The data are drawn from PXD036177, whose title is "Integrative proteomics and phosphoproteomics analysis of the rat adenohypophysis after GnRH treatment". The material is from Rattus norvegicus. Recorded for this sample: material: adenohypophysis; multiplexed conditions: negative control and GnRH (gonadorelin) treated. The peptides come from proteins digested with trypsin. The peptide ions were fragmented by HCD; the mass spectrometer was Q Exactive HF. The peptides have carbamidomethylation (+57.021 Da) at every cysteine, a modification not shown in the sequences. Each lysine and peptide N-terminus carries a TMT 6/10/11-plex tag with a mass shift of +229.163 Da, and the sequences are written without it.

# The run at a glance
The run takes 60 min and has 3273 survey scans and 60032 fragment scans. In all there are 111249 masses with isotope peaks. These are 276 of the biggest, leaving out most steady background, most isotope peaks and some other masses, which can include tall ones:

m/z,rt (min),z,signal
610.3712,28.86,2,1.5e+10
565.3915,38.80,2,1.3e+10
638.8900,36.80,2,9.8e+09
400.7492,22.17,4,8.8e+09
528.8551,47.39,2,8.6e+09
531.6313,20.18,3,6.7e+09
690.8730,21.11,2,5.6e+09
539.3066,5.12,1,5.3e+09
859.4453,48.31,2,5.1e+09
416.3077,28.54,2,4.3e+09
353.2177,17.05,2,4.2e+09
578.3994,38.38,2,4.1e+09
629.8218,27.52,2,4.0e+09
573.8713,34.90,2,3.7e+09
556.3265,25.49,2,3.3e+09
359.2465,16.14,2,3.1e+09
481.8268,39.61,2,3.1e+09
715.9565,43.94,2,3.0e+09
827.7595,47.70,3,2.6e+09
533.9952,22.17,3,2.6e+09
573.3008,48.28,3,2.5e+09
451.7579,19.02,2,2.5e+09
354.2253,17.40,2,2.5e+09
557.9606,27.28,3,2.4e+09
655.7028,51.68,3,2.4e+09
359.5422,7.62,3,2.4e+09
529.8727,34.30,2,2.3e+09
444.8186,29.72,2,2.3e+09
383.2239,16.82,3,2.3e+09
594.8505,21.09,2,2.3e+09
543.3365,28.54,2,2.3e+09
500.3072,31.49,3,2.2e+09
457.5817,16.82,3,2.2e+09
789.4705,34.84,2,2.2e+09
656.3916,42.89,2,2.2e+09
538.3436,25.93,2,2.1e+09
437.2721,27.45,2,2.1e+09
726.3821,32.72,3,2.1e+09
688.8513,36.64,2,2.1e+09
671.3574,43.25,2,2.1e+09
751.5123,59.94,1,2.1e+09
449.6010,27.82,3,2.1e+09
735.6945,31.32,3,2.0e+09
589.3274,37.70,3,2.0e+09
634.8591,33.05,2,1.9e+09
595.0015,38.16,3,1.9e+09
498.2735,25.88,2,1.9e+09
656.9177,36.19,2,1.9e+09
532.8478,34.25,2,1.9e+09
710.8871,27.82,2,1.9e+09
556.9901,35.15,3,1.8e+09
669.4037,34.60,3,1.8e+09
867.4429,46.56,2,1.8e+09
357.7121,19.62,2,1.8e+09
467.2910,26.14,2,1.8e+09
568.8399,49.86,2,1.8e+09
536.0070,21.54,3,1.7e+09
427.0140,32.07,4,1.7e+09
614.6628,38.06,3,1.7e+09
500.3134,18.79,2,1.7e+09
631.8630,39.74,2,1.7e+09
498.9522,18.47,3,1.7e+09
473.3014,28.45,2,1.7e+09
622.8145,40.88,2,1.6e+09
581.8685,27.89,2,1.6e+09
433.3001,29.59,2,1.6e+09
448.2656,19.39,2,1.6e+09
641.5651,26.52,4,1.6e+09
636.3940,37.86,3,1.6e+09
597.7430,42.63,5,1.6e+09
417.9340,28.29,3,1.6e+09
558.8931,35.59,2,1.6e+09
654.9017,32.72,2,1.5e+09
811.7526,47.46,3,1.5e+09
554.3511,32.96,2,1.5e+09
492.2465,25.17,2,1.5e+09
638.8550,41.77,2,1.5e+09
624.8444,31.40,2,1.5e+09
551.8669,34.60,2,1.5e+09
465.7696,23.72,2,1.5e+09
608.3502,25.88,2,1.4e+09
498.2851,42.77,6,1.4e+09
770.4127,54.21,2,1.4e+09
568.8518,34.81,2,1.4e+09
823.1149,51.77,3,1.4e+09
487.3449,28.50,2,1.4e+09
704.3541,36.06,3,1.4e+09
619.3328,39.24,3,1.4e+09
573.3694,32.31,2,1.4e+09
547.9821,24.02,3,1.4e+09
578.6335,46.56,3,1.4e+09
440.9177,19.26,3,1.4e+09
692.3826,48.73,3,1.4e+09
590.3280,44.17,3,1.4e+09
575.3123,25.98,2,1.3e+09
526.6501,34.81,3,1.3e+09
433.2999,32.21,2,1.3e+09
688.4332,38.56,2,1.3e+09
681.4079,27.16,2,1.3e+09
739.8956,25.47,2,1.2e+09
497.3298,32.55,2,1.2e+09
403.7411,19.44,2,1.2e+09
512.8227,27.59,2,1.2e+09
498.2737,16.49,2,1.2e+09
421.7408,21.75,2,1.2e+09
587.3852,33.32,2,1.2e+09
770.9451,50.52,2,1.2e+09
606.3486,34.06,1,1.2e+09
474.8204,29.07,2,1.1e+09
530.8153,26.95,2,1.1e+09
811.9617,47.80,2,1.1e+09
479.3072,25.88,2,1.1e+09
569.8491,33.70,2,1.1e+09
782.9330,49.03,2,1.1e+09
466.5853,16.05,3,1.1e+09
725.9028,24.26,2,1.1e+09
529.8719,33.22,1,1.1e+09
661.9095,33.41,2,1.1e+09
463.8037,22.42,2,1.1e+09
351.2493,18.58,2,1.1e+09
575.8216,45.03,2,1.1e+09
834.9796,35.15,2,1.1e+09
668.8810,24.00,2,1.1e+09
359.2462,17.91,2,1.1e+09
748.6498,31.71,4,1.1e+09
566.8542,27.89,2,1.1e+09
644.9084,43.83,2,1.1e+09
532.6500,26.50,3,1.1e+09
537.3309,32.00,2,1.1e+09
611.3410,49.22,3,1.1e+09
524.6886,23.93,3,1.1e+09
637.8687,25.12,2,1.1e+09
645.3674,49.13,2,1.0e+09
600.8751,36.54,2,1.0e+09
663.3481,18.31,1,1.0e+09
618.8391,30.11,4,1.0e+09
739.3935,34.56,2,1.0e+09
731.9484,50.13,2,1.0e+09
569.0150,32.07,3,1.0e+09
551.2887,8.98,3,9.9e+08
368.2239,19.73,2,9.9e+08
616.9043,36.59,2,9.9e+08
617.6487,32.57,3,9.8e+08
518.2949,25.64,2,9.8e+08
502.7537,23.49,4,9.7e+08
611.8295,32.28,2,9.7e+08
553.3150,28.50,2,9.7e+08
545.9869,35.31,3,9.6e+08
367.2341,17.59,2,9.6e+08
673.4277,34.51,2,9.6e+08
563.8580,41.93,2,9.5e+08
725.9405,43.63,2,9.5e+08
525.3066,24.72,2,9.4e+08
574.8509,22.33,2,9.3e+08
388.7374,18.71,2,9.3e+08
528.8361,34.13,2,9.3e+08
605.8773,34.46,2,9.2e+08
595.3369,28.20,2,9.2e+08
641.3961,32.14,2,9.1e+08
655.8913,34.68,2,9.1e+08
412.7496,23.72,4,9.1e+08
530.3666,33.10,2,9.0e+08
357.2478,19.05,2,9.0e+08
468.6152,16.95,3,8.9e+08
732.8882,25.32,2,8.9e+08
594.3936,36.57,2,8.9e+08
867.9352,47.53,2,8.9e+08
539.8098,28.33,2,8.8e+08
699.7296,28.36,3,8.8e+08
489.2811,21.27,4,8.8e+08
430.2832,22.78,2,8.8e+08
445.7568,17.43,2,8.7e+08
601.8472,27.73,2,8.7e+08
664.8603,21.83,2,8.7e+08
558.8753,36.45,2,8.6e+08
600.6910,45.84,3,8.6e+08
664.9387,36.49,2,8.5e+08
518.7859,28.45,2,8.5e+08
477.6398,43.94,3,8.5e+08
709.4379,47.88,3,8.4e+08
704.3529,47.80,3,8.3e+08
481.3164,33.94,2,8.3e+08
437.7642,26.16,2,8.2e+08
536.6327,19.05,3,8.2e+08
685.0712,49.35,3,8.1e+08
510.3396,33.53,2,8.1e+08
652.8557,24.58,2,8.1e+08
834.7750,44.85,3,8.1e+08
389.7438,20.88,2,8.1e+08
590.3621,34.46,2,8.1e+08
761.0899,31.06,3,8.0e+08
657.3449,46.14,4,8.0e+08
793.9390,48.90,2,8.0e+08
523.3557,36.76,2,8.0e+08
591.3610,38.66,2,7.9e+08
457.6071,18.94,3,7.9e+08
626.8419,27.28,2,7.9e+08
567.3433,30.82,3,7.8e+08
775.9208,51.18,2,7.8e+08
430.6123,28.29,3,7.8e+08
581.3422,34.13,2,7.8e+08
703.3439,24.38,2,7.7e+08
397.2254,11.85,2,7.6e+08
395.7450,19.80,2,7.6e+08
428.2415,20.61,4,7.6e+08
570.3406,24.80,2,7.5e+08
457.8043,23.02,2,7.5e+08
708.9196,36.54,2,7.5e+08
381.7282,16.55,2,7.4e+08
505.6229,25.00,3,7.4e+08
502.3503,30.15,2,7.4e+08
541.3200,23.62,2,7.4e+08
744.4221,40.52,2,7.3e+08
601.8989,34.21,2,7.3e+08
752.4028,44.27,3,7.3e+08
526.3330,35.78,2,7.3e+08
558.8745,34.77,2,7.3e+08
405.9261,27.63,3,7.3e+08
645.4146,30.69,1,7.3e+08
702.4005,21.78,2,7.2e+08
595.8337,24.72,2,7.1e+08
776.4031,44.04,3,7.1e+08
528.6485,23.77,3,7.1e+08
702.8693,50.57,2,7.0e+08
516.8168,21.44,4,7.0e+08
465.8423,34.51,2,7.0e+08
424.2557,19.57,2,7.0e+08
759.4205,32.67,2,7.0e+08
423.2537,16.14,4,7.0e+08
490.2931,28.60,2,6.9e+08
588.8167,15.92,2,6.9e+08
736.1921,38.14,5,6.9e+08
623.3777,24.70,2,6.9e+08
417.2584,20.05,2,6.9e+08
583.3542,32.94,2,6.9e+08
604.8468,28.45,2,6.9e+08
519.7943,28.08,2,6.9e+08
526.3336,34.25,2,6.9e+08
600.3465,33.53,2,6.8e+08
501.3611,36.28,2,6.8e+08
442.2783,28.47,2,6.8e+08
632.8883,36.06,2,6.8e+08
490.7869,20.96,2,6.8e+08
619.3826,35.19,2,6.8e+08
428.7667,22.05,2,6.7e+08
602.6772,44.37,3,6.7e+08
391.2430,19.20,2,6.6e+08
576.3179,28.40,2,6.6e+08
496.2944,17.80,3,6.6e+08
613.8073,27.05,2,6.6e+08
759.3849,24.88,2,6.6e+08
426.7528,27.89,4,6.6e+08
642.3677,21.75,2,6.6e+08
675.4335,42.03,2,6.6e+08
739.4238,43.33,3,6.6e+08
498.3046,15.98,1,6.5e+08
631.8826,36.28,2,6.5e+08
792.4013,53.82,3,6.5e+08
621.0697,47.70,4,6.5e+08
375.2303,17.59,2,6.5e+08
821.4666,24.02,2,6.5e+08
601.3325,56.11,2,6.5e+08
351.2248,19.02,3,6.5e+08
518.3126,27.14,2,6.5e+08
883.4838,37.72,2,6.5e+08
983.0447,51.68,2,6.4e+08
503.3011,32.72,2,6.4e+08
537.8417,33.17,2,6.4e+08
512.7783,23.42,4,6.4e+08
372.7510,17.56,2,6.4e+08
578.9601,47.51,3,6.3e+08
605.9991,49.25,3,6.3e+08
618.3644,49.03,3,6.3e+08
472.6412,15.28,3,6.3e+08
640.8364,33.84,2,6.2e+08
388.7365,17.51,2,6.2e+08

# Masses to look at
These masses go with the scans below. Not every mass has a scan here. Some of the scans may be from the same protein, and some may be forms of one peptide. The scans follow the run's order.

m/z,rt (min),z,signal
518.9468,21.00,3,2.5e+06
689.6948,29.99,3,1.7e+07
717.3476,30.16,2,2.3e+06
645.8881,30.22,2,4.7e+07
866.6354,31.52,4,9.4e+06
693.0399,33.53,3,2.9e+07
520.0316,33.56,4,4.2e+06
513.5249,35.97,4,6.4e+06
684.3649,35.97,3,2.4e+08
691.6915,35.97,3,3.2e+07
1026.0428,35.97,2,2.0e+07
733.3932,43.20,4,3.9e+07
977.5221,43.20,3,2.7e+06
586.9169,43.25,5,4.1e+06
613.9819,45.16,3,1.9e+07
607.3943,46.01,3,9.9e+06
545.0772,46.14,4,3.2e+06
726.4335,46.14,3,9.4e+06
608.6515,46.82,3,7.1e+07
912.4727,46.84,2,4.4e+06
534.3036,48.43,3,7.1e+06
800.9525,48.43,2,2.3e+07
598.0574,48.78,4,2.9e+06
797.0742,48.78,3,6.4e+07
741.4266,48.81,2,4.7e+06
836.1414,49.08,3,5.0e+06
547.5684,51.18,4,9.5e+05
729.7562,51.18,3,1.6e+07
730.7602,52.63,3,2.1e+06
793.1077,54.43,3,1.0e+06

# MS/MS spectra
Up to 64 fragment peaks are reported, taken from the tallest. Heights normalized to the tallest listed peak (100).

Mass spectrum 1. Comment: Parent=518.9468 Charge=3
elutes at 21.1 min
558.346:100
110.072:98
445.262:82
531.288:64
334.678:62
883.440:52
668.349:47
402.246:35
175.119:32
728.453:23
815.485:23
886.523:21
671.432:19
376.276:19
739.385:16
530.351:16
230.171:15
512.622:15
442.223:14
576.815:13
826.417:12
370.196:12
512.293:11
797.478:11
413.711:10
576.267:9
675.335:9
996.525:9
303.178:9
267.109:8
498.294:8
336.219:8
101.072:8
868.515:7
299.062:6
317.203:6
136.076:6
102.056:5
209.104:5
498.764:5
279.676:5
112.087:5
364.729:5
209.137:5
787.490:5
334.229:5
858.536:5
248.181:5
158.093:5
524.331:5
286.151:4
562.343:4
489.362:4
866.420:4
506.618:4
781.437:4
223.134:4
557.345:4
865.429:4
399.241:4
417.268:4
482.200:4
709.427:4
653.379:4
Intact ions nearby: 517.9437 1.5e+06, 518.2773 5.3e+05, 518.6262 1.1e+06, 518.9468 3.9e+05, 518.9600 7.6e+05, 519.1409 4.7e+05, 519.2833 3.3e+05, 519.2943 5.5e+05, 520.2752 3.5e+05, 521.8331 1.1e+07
Assignments: {"y1": 175.119, "y4": 524.331, "y5": 653.379, "y6": 781.437, "b3": 576.267, "b4": 675.335, "y1-NH3": 158.093, "Q immonium": 101.072, "E immonium": 102.056, "H immonium": 110.072, "R-NH3 immonium": 112.087, "intact tag": 230.171}
Assignment: CGEVVQEHVIR [likely]
Protein: Filamin binding LIM protein 1 (Fblim1, A0ABK0LP70), if the peptide is right
Likely interfering peptide: SQLLGSAHEVQR (3+), giving y2 303.178, y3 402.246, b2 445.262, y4 531.288, b3 558.346, y5 668.349, b4 671.432, b5 728.453, y6 739.385, b6 815.485, y7 826.417, y8 883.440, b7 886.523, y9 996.525

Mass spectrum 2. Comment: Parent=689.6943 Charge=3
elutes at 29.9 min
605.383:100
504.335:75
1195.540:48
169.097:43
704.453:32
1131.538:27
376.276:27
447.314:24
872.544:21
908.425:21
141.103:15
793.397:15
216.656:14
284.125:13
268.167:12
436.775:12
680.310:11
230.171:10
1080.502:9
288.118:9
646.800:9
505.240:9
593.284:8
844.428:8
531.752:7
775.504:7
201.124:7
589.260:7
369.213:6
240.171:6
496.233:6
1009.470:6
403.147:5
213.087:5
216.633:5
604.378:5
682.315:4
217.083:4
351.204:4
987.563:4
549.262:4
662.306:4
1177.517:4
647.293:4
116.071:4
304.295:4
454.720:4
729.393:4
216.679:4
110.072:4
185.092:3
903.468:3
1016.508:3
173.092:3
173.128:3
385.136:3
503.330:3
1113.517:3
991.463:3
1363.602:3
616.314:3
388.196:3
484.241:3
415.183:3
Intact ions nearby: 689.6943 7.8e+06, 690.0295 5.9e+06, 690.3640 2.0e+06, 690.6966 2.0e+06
Assignments: {"y1": 376.276, "y2": 447.314, "y3": 504.335, "y4": 605.383, "y5": 704.453, "y7": 872.544, "y7 2+": 436.775, "y8": 987.563, "b3": 593.284, "b4": 680.310, "b5": 793.397, "b6": 908.425, "b7": 1009.470, "b8": 1080.502, "b9": 1195.540, "y13-NH3 2+": 729.393, "b4-CH4SO": 616.314, "b4-H2O": 662.306, "b6-CH4SO": 844.428, "b7-H2O": 991.463, "b8-CH4SO": 1016.508, "b9-CH4SO": 1131.538, "b9-H2O": 1177.517, "internal PA-CO": 141.103, "internal PA": 169.097, "internal TA": 173.092, "internal SL-CO": 173.128, "internal DP-CO": 185.092, "internal SL": 201.124, "internal DP": 213.087, "internal SE": 217.083, "internal PAV": 268.167, "internal ADP": 284.125, "internal DTA": 288.118, "internal PAVT": 369.213, "internal DTAD": 403.147, "intact tag": 230.171}
Assignment: M[Oxidation]SESLDTADPAVTGAK [confident]
Protein: Ras-related protein Rab-3A (Rab3a, P63012)

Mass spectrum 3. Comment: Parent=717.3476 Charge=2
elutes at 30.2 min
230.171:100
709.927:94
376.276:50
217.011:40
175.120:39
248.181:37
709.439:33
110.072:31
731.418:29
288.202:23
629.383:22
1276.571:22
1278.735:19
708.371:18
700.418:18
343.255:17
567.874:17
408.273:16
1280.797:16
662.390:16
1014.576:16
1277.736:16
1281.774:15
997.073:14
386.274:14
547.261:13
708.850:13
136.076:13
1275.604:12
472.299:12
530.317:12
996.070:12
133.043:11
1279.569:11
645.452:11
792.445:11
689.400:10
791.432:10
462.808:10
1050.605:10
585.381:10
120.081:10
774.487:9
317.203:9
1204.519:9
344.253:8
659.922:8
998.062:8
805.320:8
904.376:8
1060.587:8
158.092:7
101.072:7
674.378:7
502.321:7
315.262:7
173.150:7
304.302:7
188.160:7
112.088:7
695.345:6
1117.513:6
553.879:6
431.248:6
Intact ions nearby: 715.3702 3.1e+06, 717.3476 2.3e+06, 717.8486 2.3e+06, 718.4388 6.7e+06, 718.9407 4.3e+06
Assignments: {"y1": 175.120, "y5": 805.320, "y6": 904.376, "y8": 1117.513, "b1": 317.203, "b2": 431.248, "b3": 530.317, "b4": 629.383, "b5": 792.445, "y1-NH3": 158.092, "a3": 502.321, "R-NH3 immonium": 112.088, "F immonium": 120.081, "C(cam) immonium": 133.043, "Y immonium": 136.076, "intact tag": 230.171}
Assignment: SNVVYCCFR [probable]
Protein: CST complex subunit CTC1 (Ctc1, A0A8I6AE77)

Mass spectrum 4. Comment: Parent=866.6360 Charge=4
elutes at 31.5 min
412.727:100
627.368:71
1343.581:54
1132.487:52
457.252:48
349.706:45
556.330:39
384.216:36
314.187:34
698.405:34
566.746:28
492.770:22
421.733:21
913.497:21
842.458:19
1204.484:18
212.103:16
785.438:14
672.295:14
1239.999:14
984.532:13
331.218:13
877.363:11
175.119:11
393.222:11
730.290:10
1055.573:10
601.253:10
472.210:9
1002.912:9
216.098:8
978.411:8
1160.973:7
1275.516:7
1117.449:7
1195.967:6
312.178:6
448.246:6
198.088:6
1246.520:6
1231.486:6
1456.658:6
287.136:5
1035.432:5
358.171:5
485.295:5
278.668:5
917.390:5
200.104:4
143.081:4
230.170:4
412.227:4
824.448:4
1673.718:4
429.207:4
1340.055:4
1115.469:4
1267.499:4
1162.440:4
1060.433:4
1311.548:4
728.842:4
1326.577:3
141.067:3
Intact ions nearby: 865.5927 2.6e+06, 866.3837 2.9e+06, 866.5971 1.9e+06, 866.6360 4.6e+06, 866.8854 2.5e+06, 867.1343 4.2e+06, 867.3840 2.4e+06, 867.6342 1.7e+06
Assignments: {"y1": 175.119, "y2": 312.178, "y3": 472.210, "y4": 601.253, "y5": 730.290, "y6": 877.363, "y7": 978.411, "y8": 1035.432, "y9": 1132.487, "y9 2+": 566.746, "y10": 1246.520, "y11": 1343.581, "y11 2+": 672.295, "y12": 1456.658, "y12 2+": 728.842, "y14": 1673.718, "y17 2+": 1002.912, "y18 2+": 1060.433, "y19 2+": 1117.449, "y20 2+": 1160.973, "y21 2+": 1204.484, "y22 2+": 1239.999, "y23 2+": 1275.516, "b1": 331.218, "b3": 485.295, "b4": 556.330, "b5": 627.368, "b6": 698.405, "b7": 785.438, "b8": 842.458, "b9": 913.497, "b10": 984.532, "b11": 1055.573, "y9-NH3": 1115.469, "y21-NH3 2+": 1195.967, "y22-NH3 2+": 1231.486, "b8-H2O": 824.448, "internal AA": 143.081, "internal ASG-H2O": 198.088, "internal GAA": 200.104, "internal PN": 212.103, "internal ASG": 216.098, "internal AASG": 287.136, "intact tag": 230.170}
Assignment: TPGAAASGAAASSNDGNCGCLPNPGTFEECHR with an M+1 precursor [confident]
Protein: Mitochondrial import receptor subunit TOM40 homolog (Tomm40, Q75Q40)

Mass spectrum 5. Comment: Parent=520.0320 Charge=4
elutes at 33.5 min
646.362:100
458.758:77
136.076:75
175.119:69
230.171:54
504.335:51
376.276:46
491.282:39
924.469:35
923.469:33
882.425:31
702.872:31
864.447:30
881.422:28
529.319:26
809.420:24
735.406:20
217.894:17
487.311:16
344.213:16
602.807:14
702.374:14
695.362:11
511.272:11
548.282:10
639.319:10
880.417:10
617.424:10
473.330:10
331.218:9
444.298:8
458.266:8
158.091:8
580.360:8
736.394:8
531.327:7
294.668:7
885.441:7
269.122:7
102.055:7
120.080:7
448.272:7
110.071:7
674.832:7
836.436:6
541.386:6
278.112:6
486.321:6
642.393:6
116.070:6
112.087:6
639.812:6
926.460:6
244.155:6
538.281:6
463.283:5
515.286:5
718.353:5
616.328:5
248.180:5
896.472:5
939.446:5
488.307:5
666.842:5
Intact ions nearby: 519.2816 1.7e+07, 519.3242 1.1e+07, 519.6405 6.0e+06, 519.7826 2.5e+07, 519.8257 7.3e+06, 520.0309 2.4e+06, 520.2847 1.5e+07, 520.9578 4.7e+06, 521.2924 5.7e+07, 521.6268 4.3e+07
Assignments: {"y1": 376.276, "y2": 473.330, "y9 2+": 639.319, "y10 2+": 674.832, "y11 2+": 718.353, "b3": 529.319, "b4": 642.393, "E immonium": 102.055, "R-NH3 immonium": 112.087, "intact tag": 230.171}
Assignment: ALDISASDDEMARPK [probable]
Protein: Acylamino-acid-releasing enzyme (Apeh, P13676)

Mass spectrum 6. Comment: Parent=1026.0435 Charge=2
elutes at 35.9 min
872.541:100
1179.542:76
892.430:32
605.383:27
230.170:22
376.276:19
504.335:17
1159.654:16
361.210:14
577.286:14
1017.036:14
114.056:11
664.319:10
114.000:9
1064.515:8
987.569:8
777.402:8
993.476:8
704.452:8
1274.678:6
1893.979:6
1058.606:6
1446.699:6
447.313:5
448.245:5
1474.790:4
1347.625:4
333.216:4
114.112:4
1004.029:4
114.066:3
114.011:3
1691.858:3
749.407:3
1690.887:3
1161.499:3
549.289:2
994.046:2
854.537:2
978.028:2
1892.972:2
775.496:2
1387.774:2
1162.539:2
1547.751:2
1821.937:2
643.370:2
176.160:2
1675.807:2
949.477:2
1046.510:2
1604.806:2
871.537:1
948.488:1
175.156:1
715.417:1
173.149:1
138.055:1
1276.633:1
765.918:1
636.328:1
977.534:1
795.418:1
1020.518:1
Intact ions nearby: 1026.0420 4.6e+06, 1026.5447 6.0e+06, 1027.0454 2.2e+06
Compared with scan 2, this peptide measures about 15.99 Da lighter. Shared peaks include scan 2's y1, y2, y3, y4, y5, y7 and y8. Shifted by that mass: that scan's b3 to 577.286, b4 to 664.319, b5 to 777.402, b6 to 892.430, b7 to 993.476.
Assignments: {"y1": 376.276, "y2": 447.313, "y3": 504.335, "y4": 605.383, "y5": 704.452, "y6": 775.496, "y7": 872.541, "y8": 987.569, "y9": 1058.606, "y10": 1159.654, "y11": 1274.678, "y12": 1387.774, "y13": 1474.790, "b1": 361.210, "b2": 448.245, "b3": 577.286, "b4": 664.319, "b5": 777.402, "b6": 892.430, "b7": 993.476, "b8": 1064.515, "b9": 1179.542, "b11": 1347.625, "b12": 1446.699, "b13": 1547.751, "b15": 1675.807, "y7-H2O": 854.537, "b8-H2O": 1046.510, "a1": 333.216, "a3": 549.289, "a4": 636.328, "a5": 749.407, "precursor-H2O 2+": 1017.036, "intact tag": 230.170}
Assignment: MSESLDTADPAVTGAK [confident]
Protein: Ras-related protein Rab-3A (Rab3a, P63012)

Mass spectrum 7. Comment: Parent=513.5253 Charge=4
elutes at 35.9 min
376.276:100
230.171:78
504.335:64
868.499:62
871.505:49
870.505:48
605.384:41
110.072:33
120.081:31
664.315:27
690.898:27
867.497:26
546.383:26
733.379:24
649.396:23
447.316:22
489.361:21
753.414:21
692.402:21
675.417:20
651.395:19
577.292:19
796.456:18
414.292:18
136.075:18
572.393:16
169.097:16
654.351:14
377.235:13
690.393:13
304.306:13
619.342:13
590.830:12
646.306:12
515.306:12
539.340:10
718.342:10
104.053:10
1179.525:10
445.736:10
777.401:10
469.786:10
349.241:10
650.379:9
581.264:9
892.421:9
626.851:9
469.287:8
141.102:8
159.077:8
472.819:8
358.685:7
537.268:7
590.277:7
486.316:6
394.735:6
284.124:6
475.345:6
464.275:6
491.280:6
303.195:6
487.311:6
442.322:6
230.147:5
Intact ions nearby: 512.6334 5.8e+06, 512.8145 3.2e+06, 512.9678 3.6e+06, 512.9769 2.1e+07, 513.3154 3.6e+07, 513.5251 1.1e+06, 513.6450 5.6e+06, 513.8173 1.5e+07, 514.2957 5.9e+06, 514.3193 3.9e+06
The same neutral mass as scan 6, in a different charge state and at about the same time. Recurring here: that scan's b4, b5, b6, b9, y1, y2, y3 and y4.
Assignments: {"y1": 376.276, "y2": 447.316, "y3": 504.335, "y4": 605.384, "y4 2+": 303.195, "b3": 577.292, "b4": 664.315, "b5": 777.401, "b6": 892.421, "b9": 1179.525, "y3-NH3": 487.311, "b4-H2O": 646.306, "internal ADP": 284.124, "M immonium": 104.053, "intact tag": 230.171}
Assignment: MSESLDTADPAVTGAK [confident]
Protein: Ras-related protein Rab-3A (Rab3a, P63012)

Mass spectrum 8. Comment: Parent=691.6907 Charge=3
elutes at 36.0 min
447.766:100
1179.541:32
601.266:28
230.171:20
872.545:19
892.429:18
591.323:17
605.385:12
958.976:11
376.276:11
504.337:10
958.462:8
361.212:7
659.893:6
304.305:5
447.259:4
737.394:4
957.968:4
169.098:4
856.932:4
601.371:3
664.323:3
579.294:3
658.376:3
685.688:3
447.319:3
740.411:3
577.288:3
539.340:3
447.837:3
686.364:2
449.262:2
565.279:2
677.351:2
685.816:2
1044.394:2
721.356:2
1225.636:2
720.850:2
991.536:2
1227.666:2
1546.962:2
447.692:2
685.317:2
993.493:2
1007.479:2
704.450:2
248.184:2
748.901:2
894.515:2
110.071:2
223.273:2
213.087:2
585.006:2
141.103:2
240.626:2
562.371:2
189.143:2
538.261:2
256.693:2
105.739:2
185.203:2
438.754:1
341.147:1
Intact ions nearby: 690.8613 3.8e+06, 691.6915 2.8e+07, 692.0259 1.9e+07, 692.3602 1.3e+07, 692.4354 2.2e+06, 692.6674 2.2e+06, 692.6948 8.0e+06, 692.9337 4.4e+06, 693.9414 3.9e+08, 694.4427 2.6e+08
Assignments: no ion series assigned
Assignment: unidentified

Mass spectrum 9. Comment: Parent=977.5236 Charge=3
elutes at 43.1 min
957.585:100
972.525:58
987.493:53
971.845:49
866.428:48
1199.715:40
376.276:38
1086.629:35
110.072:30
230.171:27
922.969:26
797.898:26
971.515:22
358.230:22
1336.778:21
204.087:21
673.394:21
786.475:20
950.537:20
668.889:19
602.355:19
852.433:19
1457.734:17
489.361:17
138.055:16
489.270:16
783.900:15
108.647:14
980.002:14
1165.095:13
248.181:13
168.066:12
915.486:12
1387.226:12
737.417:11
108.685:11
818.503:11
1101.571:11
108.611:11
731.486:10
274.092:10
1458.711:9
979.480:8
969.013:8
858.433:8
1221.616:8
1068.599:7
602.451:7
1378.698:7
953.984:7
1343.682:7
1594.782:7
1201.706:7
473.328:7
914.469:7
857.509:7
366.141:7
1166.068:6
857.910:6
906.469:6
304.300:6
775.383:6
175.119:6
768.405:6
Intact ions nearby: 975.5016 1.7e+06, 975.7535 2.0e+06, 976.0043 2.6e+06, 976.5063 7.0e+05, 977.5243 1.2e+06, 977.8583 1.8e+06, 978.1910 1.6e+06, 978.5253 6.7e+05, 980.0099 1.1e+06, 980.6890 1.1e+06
Assignments: {"y1": 376.276, "y2": 489.361, "y3": 602.451, "y4": 731.486, "y6": 957.585, "y7": 1086.629, "y8": 1199.715, "y9": 1336.778, "y9 2+": 668.889, "y10 2+": 737.417, "y13 2+": 915.486, "y14 2+": 980.002, "y18 2+": 1165.095, "b1": 358.230, "b2": 489.270, "b3": 602.355, "b4": 673.394, "b5": 786.475, "b6": 857.509, "b8": 1101.571, "b10": 1343.682, "b11": 1457.734, "b12": 1594.782, "b12 2+": 797.898, "b13 2+": 866.428, "b14 2+": 922.969, "b15 2+": 987.493, "b19 2+": 1221.616, "b13-NH3 2+": 857.910, "b14-NH3 2+": 914.469, "precursor-H2O 3+": 971.515, "precursor-NH3 3+": 971.845, "H immonium": 110.072, "intact tag": 230.171}
Assignment: QMIAIADENQNHHLEPEEILK [confident]
Protein: 45 kDa calcium-binding protein (Sdf4, Q91ZS3)

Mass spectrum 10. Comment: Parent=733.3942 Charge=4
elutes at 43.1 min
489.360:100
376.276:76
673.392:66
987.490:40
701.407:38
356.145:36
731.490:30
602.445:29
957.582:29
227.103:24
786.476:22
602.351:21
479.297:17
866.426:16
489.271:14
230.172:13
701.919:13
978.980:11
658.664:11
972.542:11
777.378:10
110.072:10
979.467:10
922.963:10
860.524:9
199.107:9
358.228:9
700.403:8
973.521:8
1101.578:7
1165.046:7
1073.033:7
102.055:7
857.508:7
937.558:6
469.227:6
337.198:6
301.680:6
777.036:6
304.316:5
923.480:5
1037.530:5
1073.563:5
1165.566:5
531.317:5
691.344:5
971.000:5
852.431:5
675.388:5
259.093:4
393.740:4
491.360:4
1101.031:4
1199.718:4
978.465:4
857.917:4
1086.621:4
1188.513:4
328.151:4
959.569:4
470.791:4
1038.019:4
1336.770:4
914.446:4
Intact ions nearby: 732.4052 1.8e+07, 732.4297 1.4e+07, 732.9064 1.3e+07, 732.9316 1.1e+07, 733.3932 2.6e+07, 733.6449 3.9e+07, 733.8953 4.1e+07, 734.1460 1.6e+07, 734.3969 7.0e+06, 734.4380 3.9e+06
The same neutral mass as scan 9, at another charge and at about the same time. Shared peaks include scan 9's y1, y2, y3, y4, y6, y7, y8 and y9.
Assignments: {"y1": 376.276, "y2": 489.360, "y3": 602.445, "y4": 731.490, "y5": 860.524, "y6": 957.582, "y6 2+": 479.297, "y7": 1086.621, "y8": 1199.718, "y9": 1336.770, "y15 2+": 1037.530, "y16 2+": 1073.033, "b1": 358.228, "b2": 489.271, "b3": 602.351, "b4": 673.392, "b5": 786.476, "b6": 857.508, "b7": 972.542, "b8": 1101.578, "b13 2+": 866.426, "b14 2+": 922.963, "b15 2+": 987.490, "b15 3+": 658.664, "b18 2+": 1165.046, "b18 3+": 777.036, "b20 3+": 852.431, "y14-H2O 2+": 971.000, "b13-NH3 2+": 857.917, "b14-NH3 2+": 914.446, "b15-H2O 2+": 978.465, "b15-NH3 2+": 978.980, "internal EP-CO": 199.107, "internal EP": 227.103, "internal EE": 259.093, "internal EPE": 356.145, "internal LEPE": 469.227, "E immonium": 102.055, "H immonium": 110.072, "intact tag": 230.172}
Assignment: QMIAIADENQNHHLEPEEILK [confident]
Protein: 45 kDa calcium-binding protein (Sdf4, Q91ZS3)

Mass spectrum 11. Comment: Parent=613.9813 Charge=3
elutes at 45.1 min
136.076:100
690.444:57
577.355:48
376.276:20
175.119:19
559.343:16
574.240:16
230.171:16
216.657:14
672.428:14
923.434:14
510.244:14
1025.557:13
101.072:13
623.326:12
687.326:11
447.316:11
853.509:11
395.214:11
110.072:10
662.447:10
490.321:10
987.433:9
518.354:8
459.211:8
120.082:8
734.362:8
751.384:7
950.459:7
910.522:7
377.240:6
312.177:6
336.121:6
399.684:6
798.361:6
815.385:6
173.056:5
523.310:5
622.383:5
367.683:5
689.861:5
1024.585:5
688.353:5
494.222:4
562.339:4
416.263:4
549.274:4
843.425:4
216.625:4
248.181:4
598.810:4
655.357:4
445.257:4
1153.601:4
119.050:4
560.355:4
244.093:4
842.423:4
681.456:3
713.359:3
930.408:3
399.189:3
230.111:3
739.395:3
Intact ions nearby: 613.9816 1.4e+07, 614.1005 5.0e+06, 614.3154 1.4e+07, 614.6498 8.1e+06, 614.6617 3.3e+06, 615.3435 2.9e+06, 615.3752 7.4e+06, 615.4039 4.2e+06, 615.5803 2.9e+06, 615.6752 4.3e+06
Assignments: {"y1": 175.119, "y2": 312.177, "y3": 459.211, "y3 2+": 230.111, "y4": 574.240, "y5": 687.326, "y6": 815.385, "y7": 930.408, "y8": 987.433, "y8 2+": 494.222, "b1": 377.240, "b2": 490.321, "b3": 577.355, "b4": 690.444, "b5": 853.509, "b6": 910.522, "b7": 1025.557, "b8": 1153.601, "y3-CH4SO": 395.214, "y4-CH4SO": 510.244, "y5-CH4SO": 623.326, "y6-CH4SO": 751.384, "y6-NH3": 798.361, "y6-H2O 2+": 399.189, "y6-NH3 2+": 399.684, "y8-CH4SO": 923.434, "b3-H2O": 559.343, "b4-H2O": 672.428, "a4": 662.447, "internal GD": 173.056, "internal DQ": 244.093, "internal YGD": 336.121, "Q immonium": 101.072, "H immonium": 110.072, "F immonium": 120.082, "Y immonium": 136.076, "intact tag": 230.171}
Assignment: FLSLYGDQLDM[Oxidation]HR [confident]
Protein: Isochorismatase domain-containing protein 1 (Isoc1, F2Z3T7)

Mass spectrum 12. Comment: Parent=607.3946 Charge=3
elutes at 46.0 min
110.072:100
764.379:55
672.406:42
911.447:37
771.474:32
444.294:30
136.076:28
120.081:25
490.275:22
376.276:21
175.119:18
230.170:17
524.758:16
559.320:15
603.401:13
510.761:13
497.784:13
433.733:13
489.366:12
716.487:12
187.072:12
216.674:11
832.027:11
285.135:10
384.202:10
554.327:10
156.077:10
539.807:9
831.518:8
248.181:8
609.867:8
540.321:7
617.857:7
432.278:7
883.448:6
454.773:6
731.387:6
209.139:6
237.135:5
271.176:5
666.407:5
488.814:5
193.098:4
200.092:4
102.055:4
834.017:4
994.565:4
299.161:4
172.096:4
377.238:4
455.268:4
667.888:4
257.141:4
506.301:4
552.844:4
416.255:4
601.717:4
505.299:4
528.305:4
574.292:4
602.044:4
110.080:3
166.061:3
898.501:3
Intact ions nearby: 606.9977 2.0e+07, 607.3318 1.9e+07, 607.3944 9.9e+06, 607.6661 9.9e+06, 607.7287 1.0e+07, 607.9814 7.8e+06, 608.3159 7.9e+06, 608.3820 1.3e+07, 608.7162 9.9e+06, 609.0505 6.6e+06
Assignments: {"y1": 376.276, "y2": 489.366, "y4": 716.487, "b1": 377.238, "b3 2+": 432.278, "b4 2+": 488.814, "b5 2+": 552.844, "b6 2+": 609.867, "b7 2+": 666.407, "precursor-NH3 3+": 601.717, "E immonium": 102.055, "F immonium": 120.081, "intact tag": 230.170}
Assignment: FKEIQNLIK [probable]
Protein: Isochorismatase domain-containing protein 1 (Isoc1, F2Z3T7)

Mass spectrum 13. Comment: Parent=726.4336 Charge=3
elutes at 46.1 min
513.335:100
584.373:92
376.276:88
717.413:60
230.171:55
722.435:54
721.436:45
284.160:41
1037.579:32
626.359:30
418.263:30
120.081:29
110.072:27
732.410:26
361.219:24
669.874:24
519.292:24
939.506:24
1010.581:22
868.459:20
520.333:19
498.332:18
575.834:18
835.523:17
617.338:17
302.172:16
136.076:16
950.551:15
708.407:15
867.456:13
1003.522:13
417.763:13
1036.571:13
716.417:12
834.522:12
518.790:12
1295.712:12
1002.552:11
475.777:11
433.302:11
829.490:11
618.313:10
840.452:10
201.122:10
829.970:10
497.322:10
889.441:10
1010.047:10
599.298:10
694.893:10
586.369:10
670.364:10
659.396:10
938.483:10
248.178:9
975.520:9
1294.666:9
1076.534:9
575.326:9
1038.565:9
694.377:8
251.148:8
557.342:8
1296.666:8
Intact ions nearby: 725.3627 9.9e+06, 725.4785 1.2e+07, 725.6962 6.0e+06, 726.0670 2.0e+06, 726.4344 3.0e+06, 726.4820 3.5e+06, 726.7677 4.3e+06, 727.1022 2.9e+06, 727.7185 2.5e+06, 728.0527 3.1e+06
Assignments: {"y1": 376.276, "y3": 520.333, "y5": 732.410, "b7": 975.520, "b11 2+": 829.490, "y4-H2O": 617.338, "F immonium": 120.081, "intact tag": 230.171}
Assignment: GLEFIGEIKPDGSK [probable]
Protein: Ig-like domain-containing protein (A0ABK0L6I8)

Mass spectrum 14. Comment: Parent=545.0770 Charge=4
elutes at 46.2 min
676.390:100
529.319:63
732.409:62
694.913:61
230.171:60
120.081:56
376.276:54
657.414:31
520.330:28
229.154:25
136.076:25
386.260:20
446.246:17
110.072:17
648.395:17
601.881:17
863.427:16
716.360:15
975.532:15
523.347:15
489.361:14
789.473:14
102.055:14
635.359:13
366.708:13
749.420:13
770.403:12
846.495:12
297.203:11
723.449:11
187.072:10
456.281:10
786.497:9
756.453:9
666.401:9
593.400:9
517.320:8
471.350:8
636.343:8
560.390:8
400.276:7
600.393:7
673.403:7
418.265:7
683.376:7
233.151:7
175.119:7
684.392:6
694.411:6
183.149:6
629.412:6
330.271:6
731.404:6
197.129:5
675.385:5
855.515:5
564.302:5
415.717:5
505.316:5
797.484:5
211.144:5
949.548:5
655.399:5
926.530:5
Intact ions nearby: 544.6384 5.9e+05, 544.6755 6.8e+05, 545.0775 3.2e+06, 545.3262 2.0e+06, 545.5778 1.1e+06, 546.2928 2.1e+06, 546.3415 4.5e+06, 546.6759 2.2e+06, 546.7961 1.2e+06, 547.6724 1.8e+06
Same neutral mass as scan 13, at another charge and at about the same time. The peaks in common include that scan's b7, y1, y3 and y5.
Assignments: {"y1": 376.276, "y3": 520.330, "y4": 635.359, "y5": 732.409, "y5 2+": 366.708, "y7 2+": 601.881, "y8 2+": 666.401, "y9 2+": 694.913, "b2": 400.276, "b3": 529.319, "b4": 676.390, "b5": 789.473, "b6": 846.495, "b7": 975.532, "b9 2+": 723.449, "a4": 648.395, "internal GE": 187.072, "internal IK": 471.350, "internal EIK": 600.393, "internal GEIK": 657.414, "E immonium": 102.055, "F immonium": 120.081, "intact tag": 230.171}
Assignment: GLEFIGEIKPDGSK [confident]
Protein: Ig-like domain-containing protein (A0ABK0L6I8)

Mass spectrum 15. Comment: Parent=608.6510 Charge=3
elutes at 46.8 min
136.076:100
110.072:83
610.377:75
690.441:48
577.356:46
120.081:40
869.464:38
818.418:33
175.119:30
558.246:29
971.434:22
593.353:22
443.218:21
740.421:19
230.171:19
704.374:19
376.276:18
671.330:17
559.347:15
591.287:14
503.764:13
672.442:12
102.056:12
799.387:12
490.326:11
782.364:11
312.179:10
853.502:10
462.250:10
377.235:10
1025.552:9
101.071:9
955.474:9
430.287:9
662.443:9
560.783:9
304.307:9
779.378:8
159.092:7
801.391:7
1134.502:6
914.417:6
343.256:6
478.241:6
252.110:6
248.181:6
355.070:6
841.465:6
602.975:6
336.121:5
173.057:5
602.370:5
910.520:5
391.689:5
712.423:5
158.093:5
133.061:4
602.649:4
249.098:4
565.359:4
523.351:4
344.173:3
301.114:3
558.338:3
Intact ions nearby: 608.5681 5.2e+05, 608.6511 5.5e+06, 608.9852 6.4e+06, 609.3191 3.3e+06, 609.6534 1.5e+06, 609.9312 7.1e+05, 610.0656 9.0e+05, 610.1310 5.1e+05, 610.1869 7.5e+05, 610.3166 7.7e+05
Compared with scan 11, this peptide measures about 15.99 Da lighter. The peaks in common include scan 11's b2, b3, b4, b5, b6, b7, y1 and y2. Shifted by that mass: that scan's y3 to 443.218, y4 to 558.246, y5 to 671.330, y6 to 799.387, y7 to 914.417.
Assignments: {"y1": 175.119, "y2": 312.179, "y3": 443.218, "y4": 558.246, "y5": 671.330, "y6": 799.387, "y7": 914.417, "y8": 971.434, "y9": 1134.502, "b1": 377.235, "b2": 490.326, "b3": 577.356, "b4": 690.441, "b5": 853.502, "b6": 910.520, "b7": 1025.552, "y1-NH3": 158.093, "y6-NH3": 782.364, "y6-NH3 2+": 391.689, "b3-H2O": 559.347, "a4": 662.443, "precursor-H2O 3+": 602.649, "precursor-NH3 3+": 602.975, "internal GD": 173.057, "internal GDQ": 301.114, "internal YGD": 336.121, "Q immonium": 101.071, "H immonium": 110.072, "F immonium": 120.081, "Y immonium": 136.076, "intact tag": 230.171}
Assignment: FLSLYGDQLDMHR [confident]
Protein: Isochorismatase domain-containing protein 1 (Isoc1, F2Z3T7)

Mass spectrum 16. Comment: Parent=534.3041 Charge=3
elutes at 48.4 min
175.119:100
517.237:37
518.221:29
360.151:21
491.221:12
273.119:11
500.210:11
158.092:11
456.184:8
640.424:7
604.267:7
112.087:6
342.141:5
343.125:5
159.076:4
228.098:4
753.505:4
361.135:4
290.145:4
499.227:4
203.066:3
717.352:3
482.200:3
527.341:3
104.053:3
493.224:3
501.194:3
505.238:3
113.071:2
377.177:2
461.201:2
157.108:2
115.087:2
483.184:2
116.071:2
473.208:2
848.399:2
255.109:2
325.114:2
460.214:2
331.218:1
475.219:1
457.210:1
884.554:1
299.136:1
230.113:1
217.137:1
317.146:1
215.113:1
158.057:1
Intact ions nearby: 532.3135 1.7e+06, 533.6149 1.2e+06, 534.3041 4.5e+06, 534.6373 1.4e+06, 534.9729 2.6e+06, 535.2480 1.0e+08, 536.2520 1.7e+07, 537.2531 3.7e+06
Assignments: {"y1": 175.119, "y2": 290.145, "y5": 604.267, "y6": 717.352, "y7": 848.399, "b1": 331.218, "b3": 527.341, "b4": 640.424, "b5": 753.505, "b6": 884.554, "y1-H2O": 157.108, "y1-NH3": 158.092, "y2-NH3": 273.119, "M immonium": 104.053, "R-NH3 immonium": 112.087}
Assignment: TPVLLMLGQEDR [confident]
Protein: Acylamino-acid-releasing enzyme (Apeh, P13676)

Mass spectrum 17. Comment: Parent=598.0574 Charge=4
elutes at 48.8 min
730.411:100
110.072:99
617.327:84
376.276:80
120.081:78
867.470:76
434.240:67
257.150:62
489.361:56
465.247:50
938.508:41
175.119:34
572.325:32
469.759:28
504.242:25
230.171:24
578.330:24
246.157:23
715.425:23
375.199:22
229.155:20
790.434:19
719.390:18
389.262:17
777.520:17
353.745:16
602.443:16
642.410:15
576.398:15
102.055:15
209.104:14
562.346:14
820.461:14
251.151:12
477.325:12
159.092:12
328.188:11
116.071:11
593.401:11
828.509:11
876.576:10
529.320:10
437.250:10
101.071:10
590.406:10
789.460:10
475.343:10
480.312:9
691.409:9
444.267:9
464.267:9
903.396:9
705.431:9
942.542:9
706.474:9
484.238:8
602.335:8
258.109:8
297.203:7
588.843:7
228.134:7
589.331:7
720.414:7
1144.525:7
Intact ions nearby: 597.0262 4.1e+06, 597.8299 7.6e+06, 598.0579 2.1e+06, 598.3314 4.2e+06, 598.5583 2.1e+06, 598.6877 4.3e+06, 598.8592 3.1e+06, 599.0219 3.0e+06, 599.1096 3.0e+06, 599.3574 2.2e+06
Assignments: {"y1": 175.119, "y2": 246.157, "y7": 903.396, "y9": 1144.525, "b2": 444.267, "b3": 572.325, "b4": 719.390, "b5": 790.434, "Q immonium": 101.071, "E immonium": 102.055, "H immonium": 110.072, "F immonium": 120.081, "intact tag": 230.171}
Assignment: DVQFAVEQVLQEEHFDAR [probable]
Protein: Acylamino-acid-releasing enzyme (Apeh, P13676)
Likely interfering peptide: AVDSLLNFETVK (3+), giving y1 376.276, y2 475.343, b4 602.335, y4 705.431, b5 715.425, b6 828.509, b7 942.542

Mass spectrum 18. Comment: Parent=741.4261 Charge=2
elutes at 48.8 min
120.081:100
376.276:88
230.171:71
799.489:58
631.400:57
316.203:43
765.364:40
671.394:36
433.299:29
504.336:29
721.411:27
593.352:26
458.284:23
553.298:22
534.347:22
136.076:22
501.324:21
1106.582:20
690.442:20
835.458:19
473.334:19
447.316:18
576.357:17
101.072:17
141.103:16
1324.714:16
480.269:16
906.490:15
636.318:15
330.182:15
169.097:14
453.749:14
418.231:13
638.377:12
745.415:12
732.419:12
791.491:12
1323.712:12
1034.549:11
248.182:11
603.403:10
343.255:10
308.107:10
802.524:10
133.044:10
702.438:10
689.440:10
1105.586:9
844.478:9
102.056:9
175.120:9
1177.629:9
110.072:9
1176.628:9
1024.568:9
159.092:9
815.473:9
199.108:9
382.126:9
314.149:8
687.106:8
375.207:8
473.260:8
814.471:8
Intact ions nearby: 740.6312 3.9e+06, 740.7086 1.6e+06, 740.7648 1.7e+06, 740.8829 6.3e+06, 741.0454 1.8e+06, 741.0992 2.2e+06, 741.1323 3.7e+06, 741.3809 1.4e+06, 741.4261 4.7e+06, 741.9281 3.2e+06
Assignments: {"y1": 376.276, "y3": 638.377, "y6": 1024.568, "b1": 343.255, "b2": 458.284, "b4": 745.415, "b5": 844.478, "b7": 1106.582, "y5-NH3": 906.490, "y5-NH3 2+": 453.749, "precursor-H2O 2+": 732.419, "F immonium": 120.081, "W immonium": 159.092, "intact tag": 230.171}
Assignment: LDTWVFDK [confident]
Protein: GPI ethanolamine phosphate transferase 1 (Pign, A6JST6)

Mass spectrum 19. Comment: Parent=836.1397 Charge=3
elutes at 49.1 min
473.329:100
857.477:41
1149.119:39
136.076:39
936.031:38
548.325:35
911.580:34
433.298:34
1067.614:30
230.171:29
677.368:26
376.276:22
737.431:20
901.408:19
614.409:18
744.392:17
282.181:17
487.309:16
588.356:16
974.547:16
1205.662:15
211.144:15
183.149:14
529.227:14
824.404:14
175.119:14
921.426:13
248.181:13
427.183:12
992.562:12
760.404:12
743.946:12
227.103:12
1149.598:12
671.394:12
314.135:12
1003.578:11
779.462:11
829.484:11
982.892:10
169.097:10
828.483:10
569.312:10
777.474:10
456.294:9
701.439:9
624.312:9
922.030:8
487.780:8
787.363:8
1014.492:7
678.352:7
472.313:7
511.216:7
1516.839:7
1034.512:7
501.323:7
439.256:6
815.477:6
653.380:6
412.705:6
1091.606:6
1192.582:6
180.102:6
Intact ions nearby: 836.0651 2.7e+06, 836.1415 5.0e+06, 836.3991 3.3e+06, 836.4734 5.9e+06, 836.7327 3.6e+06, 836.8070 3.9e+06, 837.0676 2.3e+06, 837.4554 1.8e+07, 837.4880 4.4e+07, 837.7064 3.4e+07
Assignments: {"y1": 376.276, "y2": 473.329, "y3": 588.356, "y4": 701.439, "y6": 911.580, "y6 2+": 456.294, "b3": 487.309, "b5": 744.392, "b6": 857.477, "b8": 1067.614, "a6": 829.484, "internal PES": 314.135, "internal PLID": 439.256, "internal PESSQ": 529.227, "intact tag": 230.171}
Assignment: GSLPCIPLPESSQPLIDPK [confident]
Protein: CST complex subunit CTC1 (Ctc1, A0A8I6AE77)
Likely interfering peptide: YCAYNIGDQSAINELMQMR (3+), giving y1 175.119, b4 787.363, b5 901.408, y7 921.426, b6 1014.492, y8 1034.512, y10 1192.582

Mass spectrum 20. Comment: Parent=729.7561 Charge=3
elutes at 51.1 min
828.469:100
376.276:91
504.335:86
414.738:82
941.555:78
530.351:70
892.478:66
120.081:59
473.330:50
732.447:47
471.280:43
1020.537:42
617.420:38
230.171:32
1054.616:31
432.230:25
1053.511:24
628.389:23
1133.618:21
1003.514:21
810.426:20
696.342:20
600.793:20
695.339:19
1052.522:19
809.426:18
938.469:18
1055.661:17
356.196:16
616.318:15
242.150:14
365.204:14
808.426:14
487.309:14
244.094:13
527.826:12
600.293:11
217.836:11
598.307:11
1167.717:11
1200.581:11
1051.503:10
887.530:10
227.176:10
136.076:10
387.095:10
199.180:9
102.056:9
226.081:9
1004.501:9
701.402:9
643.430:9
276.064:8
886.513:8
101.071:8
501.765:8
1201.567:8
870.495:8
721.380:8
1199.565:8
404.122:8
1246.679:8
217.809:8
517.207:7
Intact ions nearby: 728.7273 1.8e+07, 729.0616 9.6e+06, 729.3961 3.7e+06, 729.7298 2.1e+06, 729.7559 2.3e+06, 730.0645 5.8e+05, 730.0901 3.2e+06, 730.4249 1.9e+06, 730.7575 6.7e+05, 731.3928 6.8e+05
Assignments: {"y1": 376.276, "y2": 504.335, "y3": 617.420, "y4": 732.447, "y5": 892.478, "y6": 1020.537, "y7": 1133.618, "b2": 432.230, "b4": 616.318, "b6": 828.469, "b7": 941.555, "b9": 1167.717, "y2-NH3": 487.309, "y6-NH3": 1003.514, "y6-H2O 2+": 501.765, "b4-H2O": 598.307, "internal LL-CO": 199.180, "internal LL": 227.176, "internal LQ": 242.150, "internal CD": 276.064, "internal QCD": 404.122, "internal LQCD": 517.207, "Q immonium": 101.071, "intact tag": 230.171}
Assignment: SDPSIVLLLQCDIQK [confident]
Protein: Visinin-like protein 1 (Vsnl1, P62762)

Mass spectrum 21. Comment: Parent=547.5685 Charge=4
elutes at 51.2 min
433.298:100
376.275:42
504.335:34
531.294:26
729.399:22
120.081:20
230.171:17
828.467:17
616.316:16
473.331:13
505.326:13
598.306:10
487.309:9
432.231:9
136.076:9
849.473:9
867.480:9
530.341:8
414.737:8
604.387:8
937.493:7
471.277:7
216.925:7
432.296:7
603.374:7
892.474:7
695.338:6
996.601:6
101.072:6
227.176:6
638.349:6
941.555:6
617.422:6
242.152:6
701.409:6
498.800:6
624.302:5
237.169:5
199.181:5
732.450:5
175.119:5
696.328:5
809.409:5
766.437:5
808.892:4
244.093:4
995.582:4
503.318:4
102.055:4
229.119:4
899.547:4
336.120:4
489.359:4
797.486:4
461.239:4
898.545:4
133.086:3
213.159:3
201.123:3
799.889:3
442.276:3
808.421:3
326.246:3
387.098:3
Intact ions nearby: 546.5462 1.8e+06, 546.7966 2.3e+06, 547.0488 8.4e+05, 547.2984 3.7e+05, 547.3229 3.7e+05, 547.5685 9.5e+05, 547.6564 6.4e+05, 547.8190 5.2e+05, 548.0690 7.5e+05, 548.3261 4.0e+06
The same neutral mass as scan 20, at another charge and at about the same time. Shared peaks include scan 20's b4, b6, b7, y1, y2, y3, y4 and y5.
Assignments: {"y1": 376.275, "y2": 504.335, "y3": 617.422, "y4": 732.450, "y5": 892.474, "b2": 432.231, "b4": 616.316, "b5": 729.399, "b6": 828.467, "b7": 941.555, "y2-NH3": 487.309, "b4-H2O": 598.306, "a5": 701.409, "internal IVL": 326.246, "Q immonium": 101.072, "intact tag": 230.171}
Assignment: SDPSIVLLLQCDIQK [confident]
Protein: Visinin-like protein 1 (Vsnl1, P62762)

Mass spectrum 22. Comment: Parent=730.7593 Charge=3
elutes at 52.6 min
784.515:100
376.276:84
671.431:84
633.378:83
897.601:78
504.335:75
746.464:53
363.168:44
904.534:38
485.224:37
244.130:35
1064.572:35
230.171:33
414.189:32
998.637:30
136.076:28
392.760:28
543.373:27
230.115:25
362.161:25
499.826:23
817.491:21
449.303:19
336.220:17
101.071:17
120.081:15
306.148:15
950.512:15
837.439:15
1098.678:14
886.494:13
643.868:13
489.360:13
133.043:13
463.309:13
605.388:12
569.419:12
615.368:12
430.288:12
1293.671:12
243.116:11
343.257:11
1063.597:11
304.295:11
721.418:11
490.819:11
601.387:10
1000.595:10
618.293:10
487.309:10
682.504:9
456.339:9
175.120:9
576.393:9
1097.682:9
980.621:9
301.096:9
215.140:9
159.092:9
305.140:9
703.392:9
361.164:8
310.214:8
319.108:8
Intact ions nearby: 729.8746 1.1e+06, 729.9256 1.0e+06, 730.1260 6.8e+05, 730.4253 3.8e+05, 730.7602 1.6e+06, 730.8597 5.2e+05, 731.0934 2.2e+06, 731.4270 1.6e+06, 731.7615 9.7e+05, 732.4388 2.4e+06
Assignments: {"y1": 376.276, "y2": 504.335, "y3": 633.378, "y4": 746.464, "y6": 904.534, "y7": 1064.572, "y9": 1293.671, "b2": 430.288, "b3": 543.373, "b4": 671.431, "b5": 784.515, "b6": 897.601, "y2-NH3": 487.309, "y3-H2O": 615.368, "internal IT": 215.140, "internal TQ": 230.115, "internal CSA-H2O": 301.096, "internal CSA": 319.108, "Q immonium": 101.071, "C(cam) immonium": 133.043, "intact tag": 230.171}
Assignment: SLLQLITQCSALEQK [confident]
Protein: DNA ligase (Lig4, A6IWS2)

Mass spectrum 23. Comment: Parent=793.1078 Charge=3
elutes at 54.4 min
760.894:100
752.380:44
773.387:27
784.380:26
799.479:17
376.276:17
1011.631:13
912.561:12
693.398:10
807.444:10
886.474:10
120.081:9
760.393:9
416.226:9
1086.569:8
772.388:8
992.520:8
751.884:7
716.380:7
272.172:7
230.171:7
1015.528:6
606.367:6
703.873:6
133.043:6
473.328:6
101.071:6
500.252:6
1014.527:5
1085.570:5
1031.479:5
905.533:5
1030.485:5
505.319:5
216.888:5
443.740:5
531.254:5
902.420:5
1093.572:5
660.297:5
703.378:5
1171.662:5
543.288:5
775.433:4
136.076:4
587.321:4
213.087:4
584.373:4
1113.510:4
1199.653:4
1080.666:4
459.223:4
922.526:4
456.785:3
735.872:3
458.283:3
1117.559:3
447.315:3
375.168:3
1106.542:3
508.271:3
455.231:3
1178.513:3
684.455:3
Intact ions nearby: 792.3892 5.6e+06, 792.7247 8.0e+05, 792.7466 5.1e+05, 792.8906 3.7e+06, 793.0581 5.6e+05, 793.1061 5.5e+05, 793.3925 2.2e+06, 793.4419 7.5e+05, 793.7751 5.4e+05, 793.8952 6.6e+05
Assignments: {"y1": 376.276, "y2": 505.319, "y3": 606.367, "y4": 693.398, "y5": 807.444, "y7": 992.520, "y8": 1093.572, "b2": 458.283, "b4": 684.455, "b5": 799.479, "b6": 912.561, "b7": 1011.631, "b8": 1171.662, "internal CLT": 375.168, "Q immonium": 101.071, "C(cam) immonium": 133.043, "intact tag": 230.171}
Assignment: LDIIDLVCLTGQNSTEK [confident]
Protein: Signal transducing adaptor family member 1 (Stap1, A0ABK0LV17)
Likely interfering peptide: DLEEGIQALM[Oxidation]QELEDGSPR (3+), giving y2 272.172, y4 416.226, y5 531.254, b3 587.321, y6 660.297, b5 773.387, b6 886.474, y8 902.420, b7 1014.527, y9 1030.485, b8 1085.570

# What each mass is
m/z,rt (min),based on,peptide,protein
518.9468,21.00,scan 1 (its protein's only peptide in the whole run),CGEVVQEHVIR (uncertain),"Fblim1, if the peptide is right (rests on one peptide)"
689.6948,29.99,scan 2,M[Oxidation]SESLDTADPAVTGAK,Rab3a
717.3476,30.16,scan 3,SNVVYCCFR,Ctc1
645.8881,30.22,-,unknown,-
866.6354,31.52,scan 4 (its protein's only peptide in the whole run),TPGAAASGAAASSNDGNCGCLPNPGTFEECHR with an M+1 precursor,Tomm40 (rests on one peptide)
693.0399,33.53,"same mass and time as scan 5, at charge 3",ALDISASDDEMARPK,Apeh
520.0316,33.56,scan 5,ALDISASDDEMARPK,Apeh
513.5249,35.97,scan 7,MSESLDTADPAVTGAK,Rab3a
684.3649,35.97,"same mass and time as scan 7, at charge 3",MSESLDTADPAVTGAK,Rab3a
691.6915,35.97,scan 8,unknown,-
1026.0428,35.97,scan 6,MSESLDTADPAVTGAK,Rab3a
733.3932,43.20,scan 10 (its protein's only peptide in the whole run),QMIAIADENQNHHLEPEEILK,Sdf4 (rests on one peptide)
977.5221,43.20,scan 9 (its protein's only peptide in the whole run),QMIAIADENQNHHLEPEEILK,Sdf4 (rests on one peptide)
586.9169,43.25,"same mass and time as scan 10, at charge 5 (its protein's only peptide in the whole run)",QMIAIADENQNHHLEPEEILK,Sdf4 (rests on one peptide)
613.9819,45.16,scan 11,FLSLYGDQLDM[Oxidation]HR,Isoc1
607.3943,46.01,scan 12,FKEIQNLIK,Isoc1
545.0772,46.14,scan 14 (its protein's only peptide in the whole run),GLEFIGEIKPDGSK,Ig-like domain-containing protein (A0ABK0L6I8) (rests on one peptide)
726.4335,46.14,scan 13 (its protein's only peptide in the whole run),GLEFIGEIKPDGSK,Ig-like domain-containing protein (A0ABK0L6I8) (rests on one peptide)
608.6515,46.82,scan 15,FLSLYGDQLDMHR,Isoc1
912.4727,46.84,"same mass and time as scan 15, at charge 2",FLSLYGDQLDMHR,Isoc1
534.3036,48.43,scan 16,TPVLLMLGQEDR,Apeh
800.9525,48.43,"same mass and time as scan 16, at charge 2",TPVLLMLGQEDR,Apeh
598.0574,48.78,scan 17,DVQFAVEQVLQEEHFDAR,Apeh
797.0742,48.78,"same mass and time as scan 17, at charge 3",DVQFAVEQVLQEEHFDAR,Apeh
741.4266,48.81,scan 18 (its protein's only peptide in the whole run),LDTWVFDK,Pign (rests on one peptide)
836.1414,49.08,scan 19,GSLPCIPLPESSQPLIDPK,Ctc1
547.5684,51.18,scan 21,SDPSIVLLLQCDIQK,Vsnl1
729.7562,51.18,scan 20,SDPSIVLLLQCDIQK,Vsnl1
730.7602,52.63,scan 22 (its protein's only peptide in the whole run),SLLQLITQCSALEQK,Lig4 (rests on one peptide)
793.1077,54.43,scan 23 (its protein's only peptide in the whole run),LDIIDLVCLTGQNSTEK,Stap1 (rests on one peptide)

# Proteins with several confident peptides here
- Scans 3 and 19: 2 peptides of CST complex subunit CTC1 (Ctc1, A0A8I6AE77). These scans cover residues 633-651 and 980-988 of its 1218 residues.
- Scans 5, 16 and 17: 3 peptides of Acylamino-acid-releasing enzyme (Apeh, P13676). These scans cover residues 181-195, 562-579 and 665-676 of its 732 residues.
- Scans 11, 12 and 15: 2 peptides of Isochorismatase domain-containing protein 1 (Isoc1, F2Z3T7). These scans cover residues 53-65 and 277-285 of its 297 residues.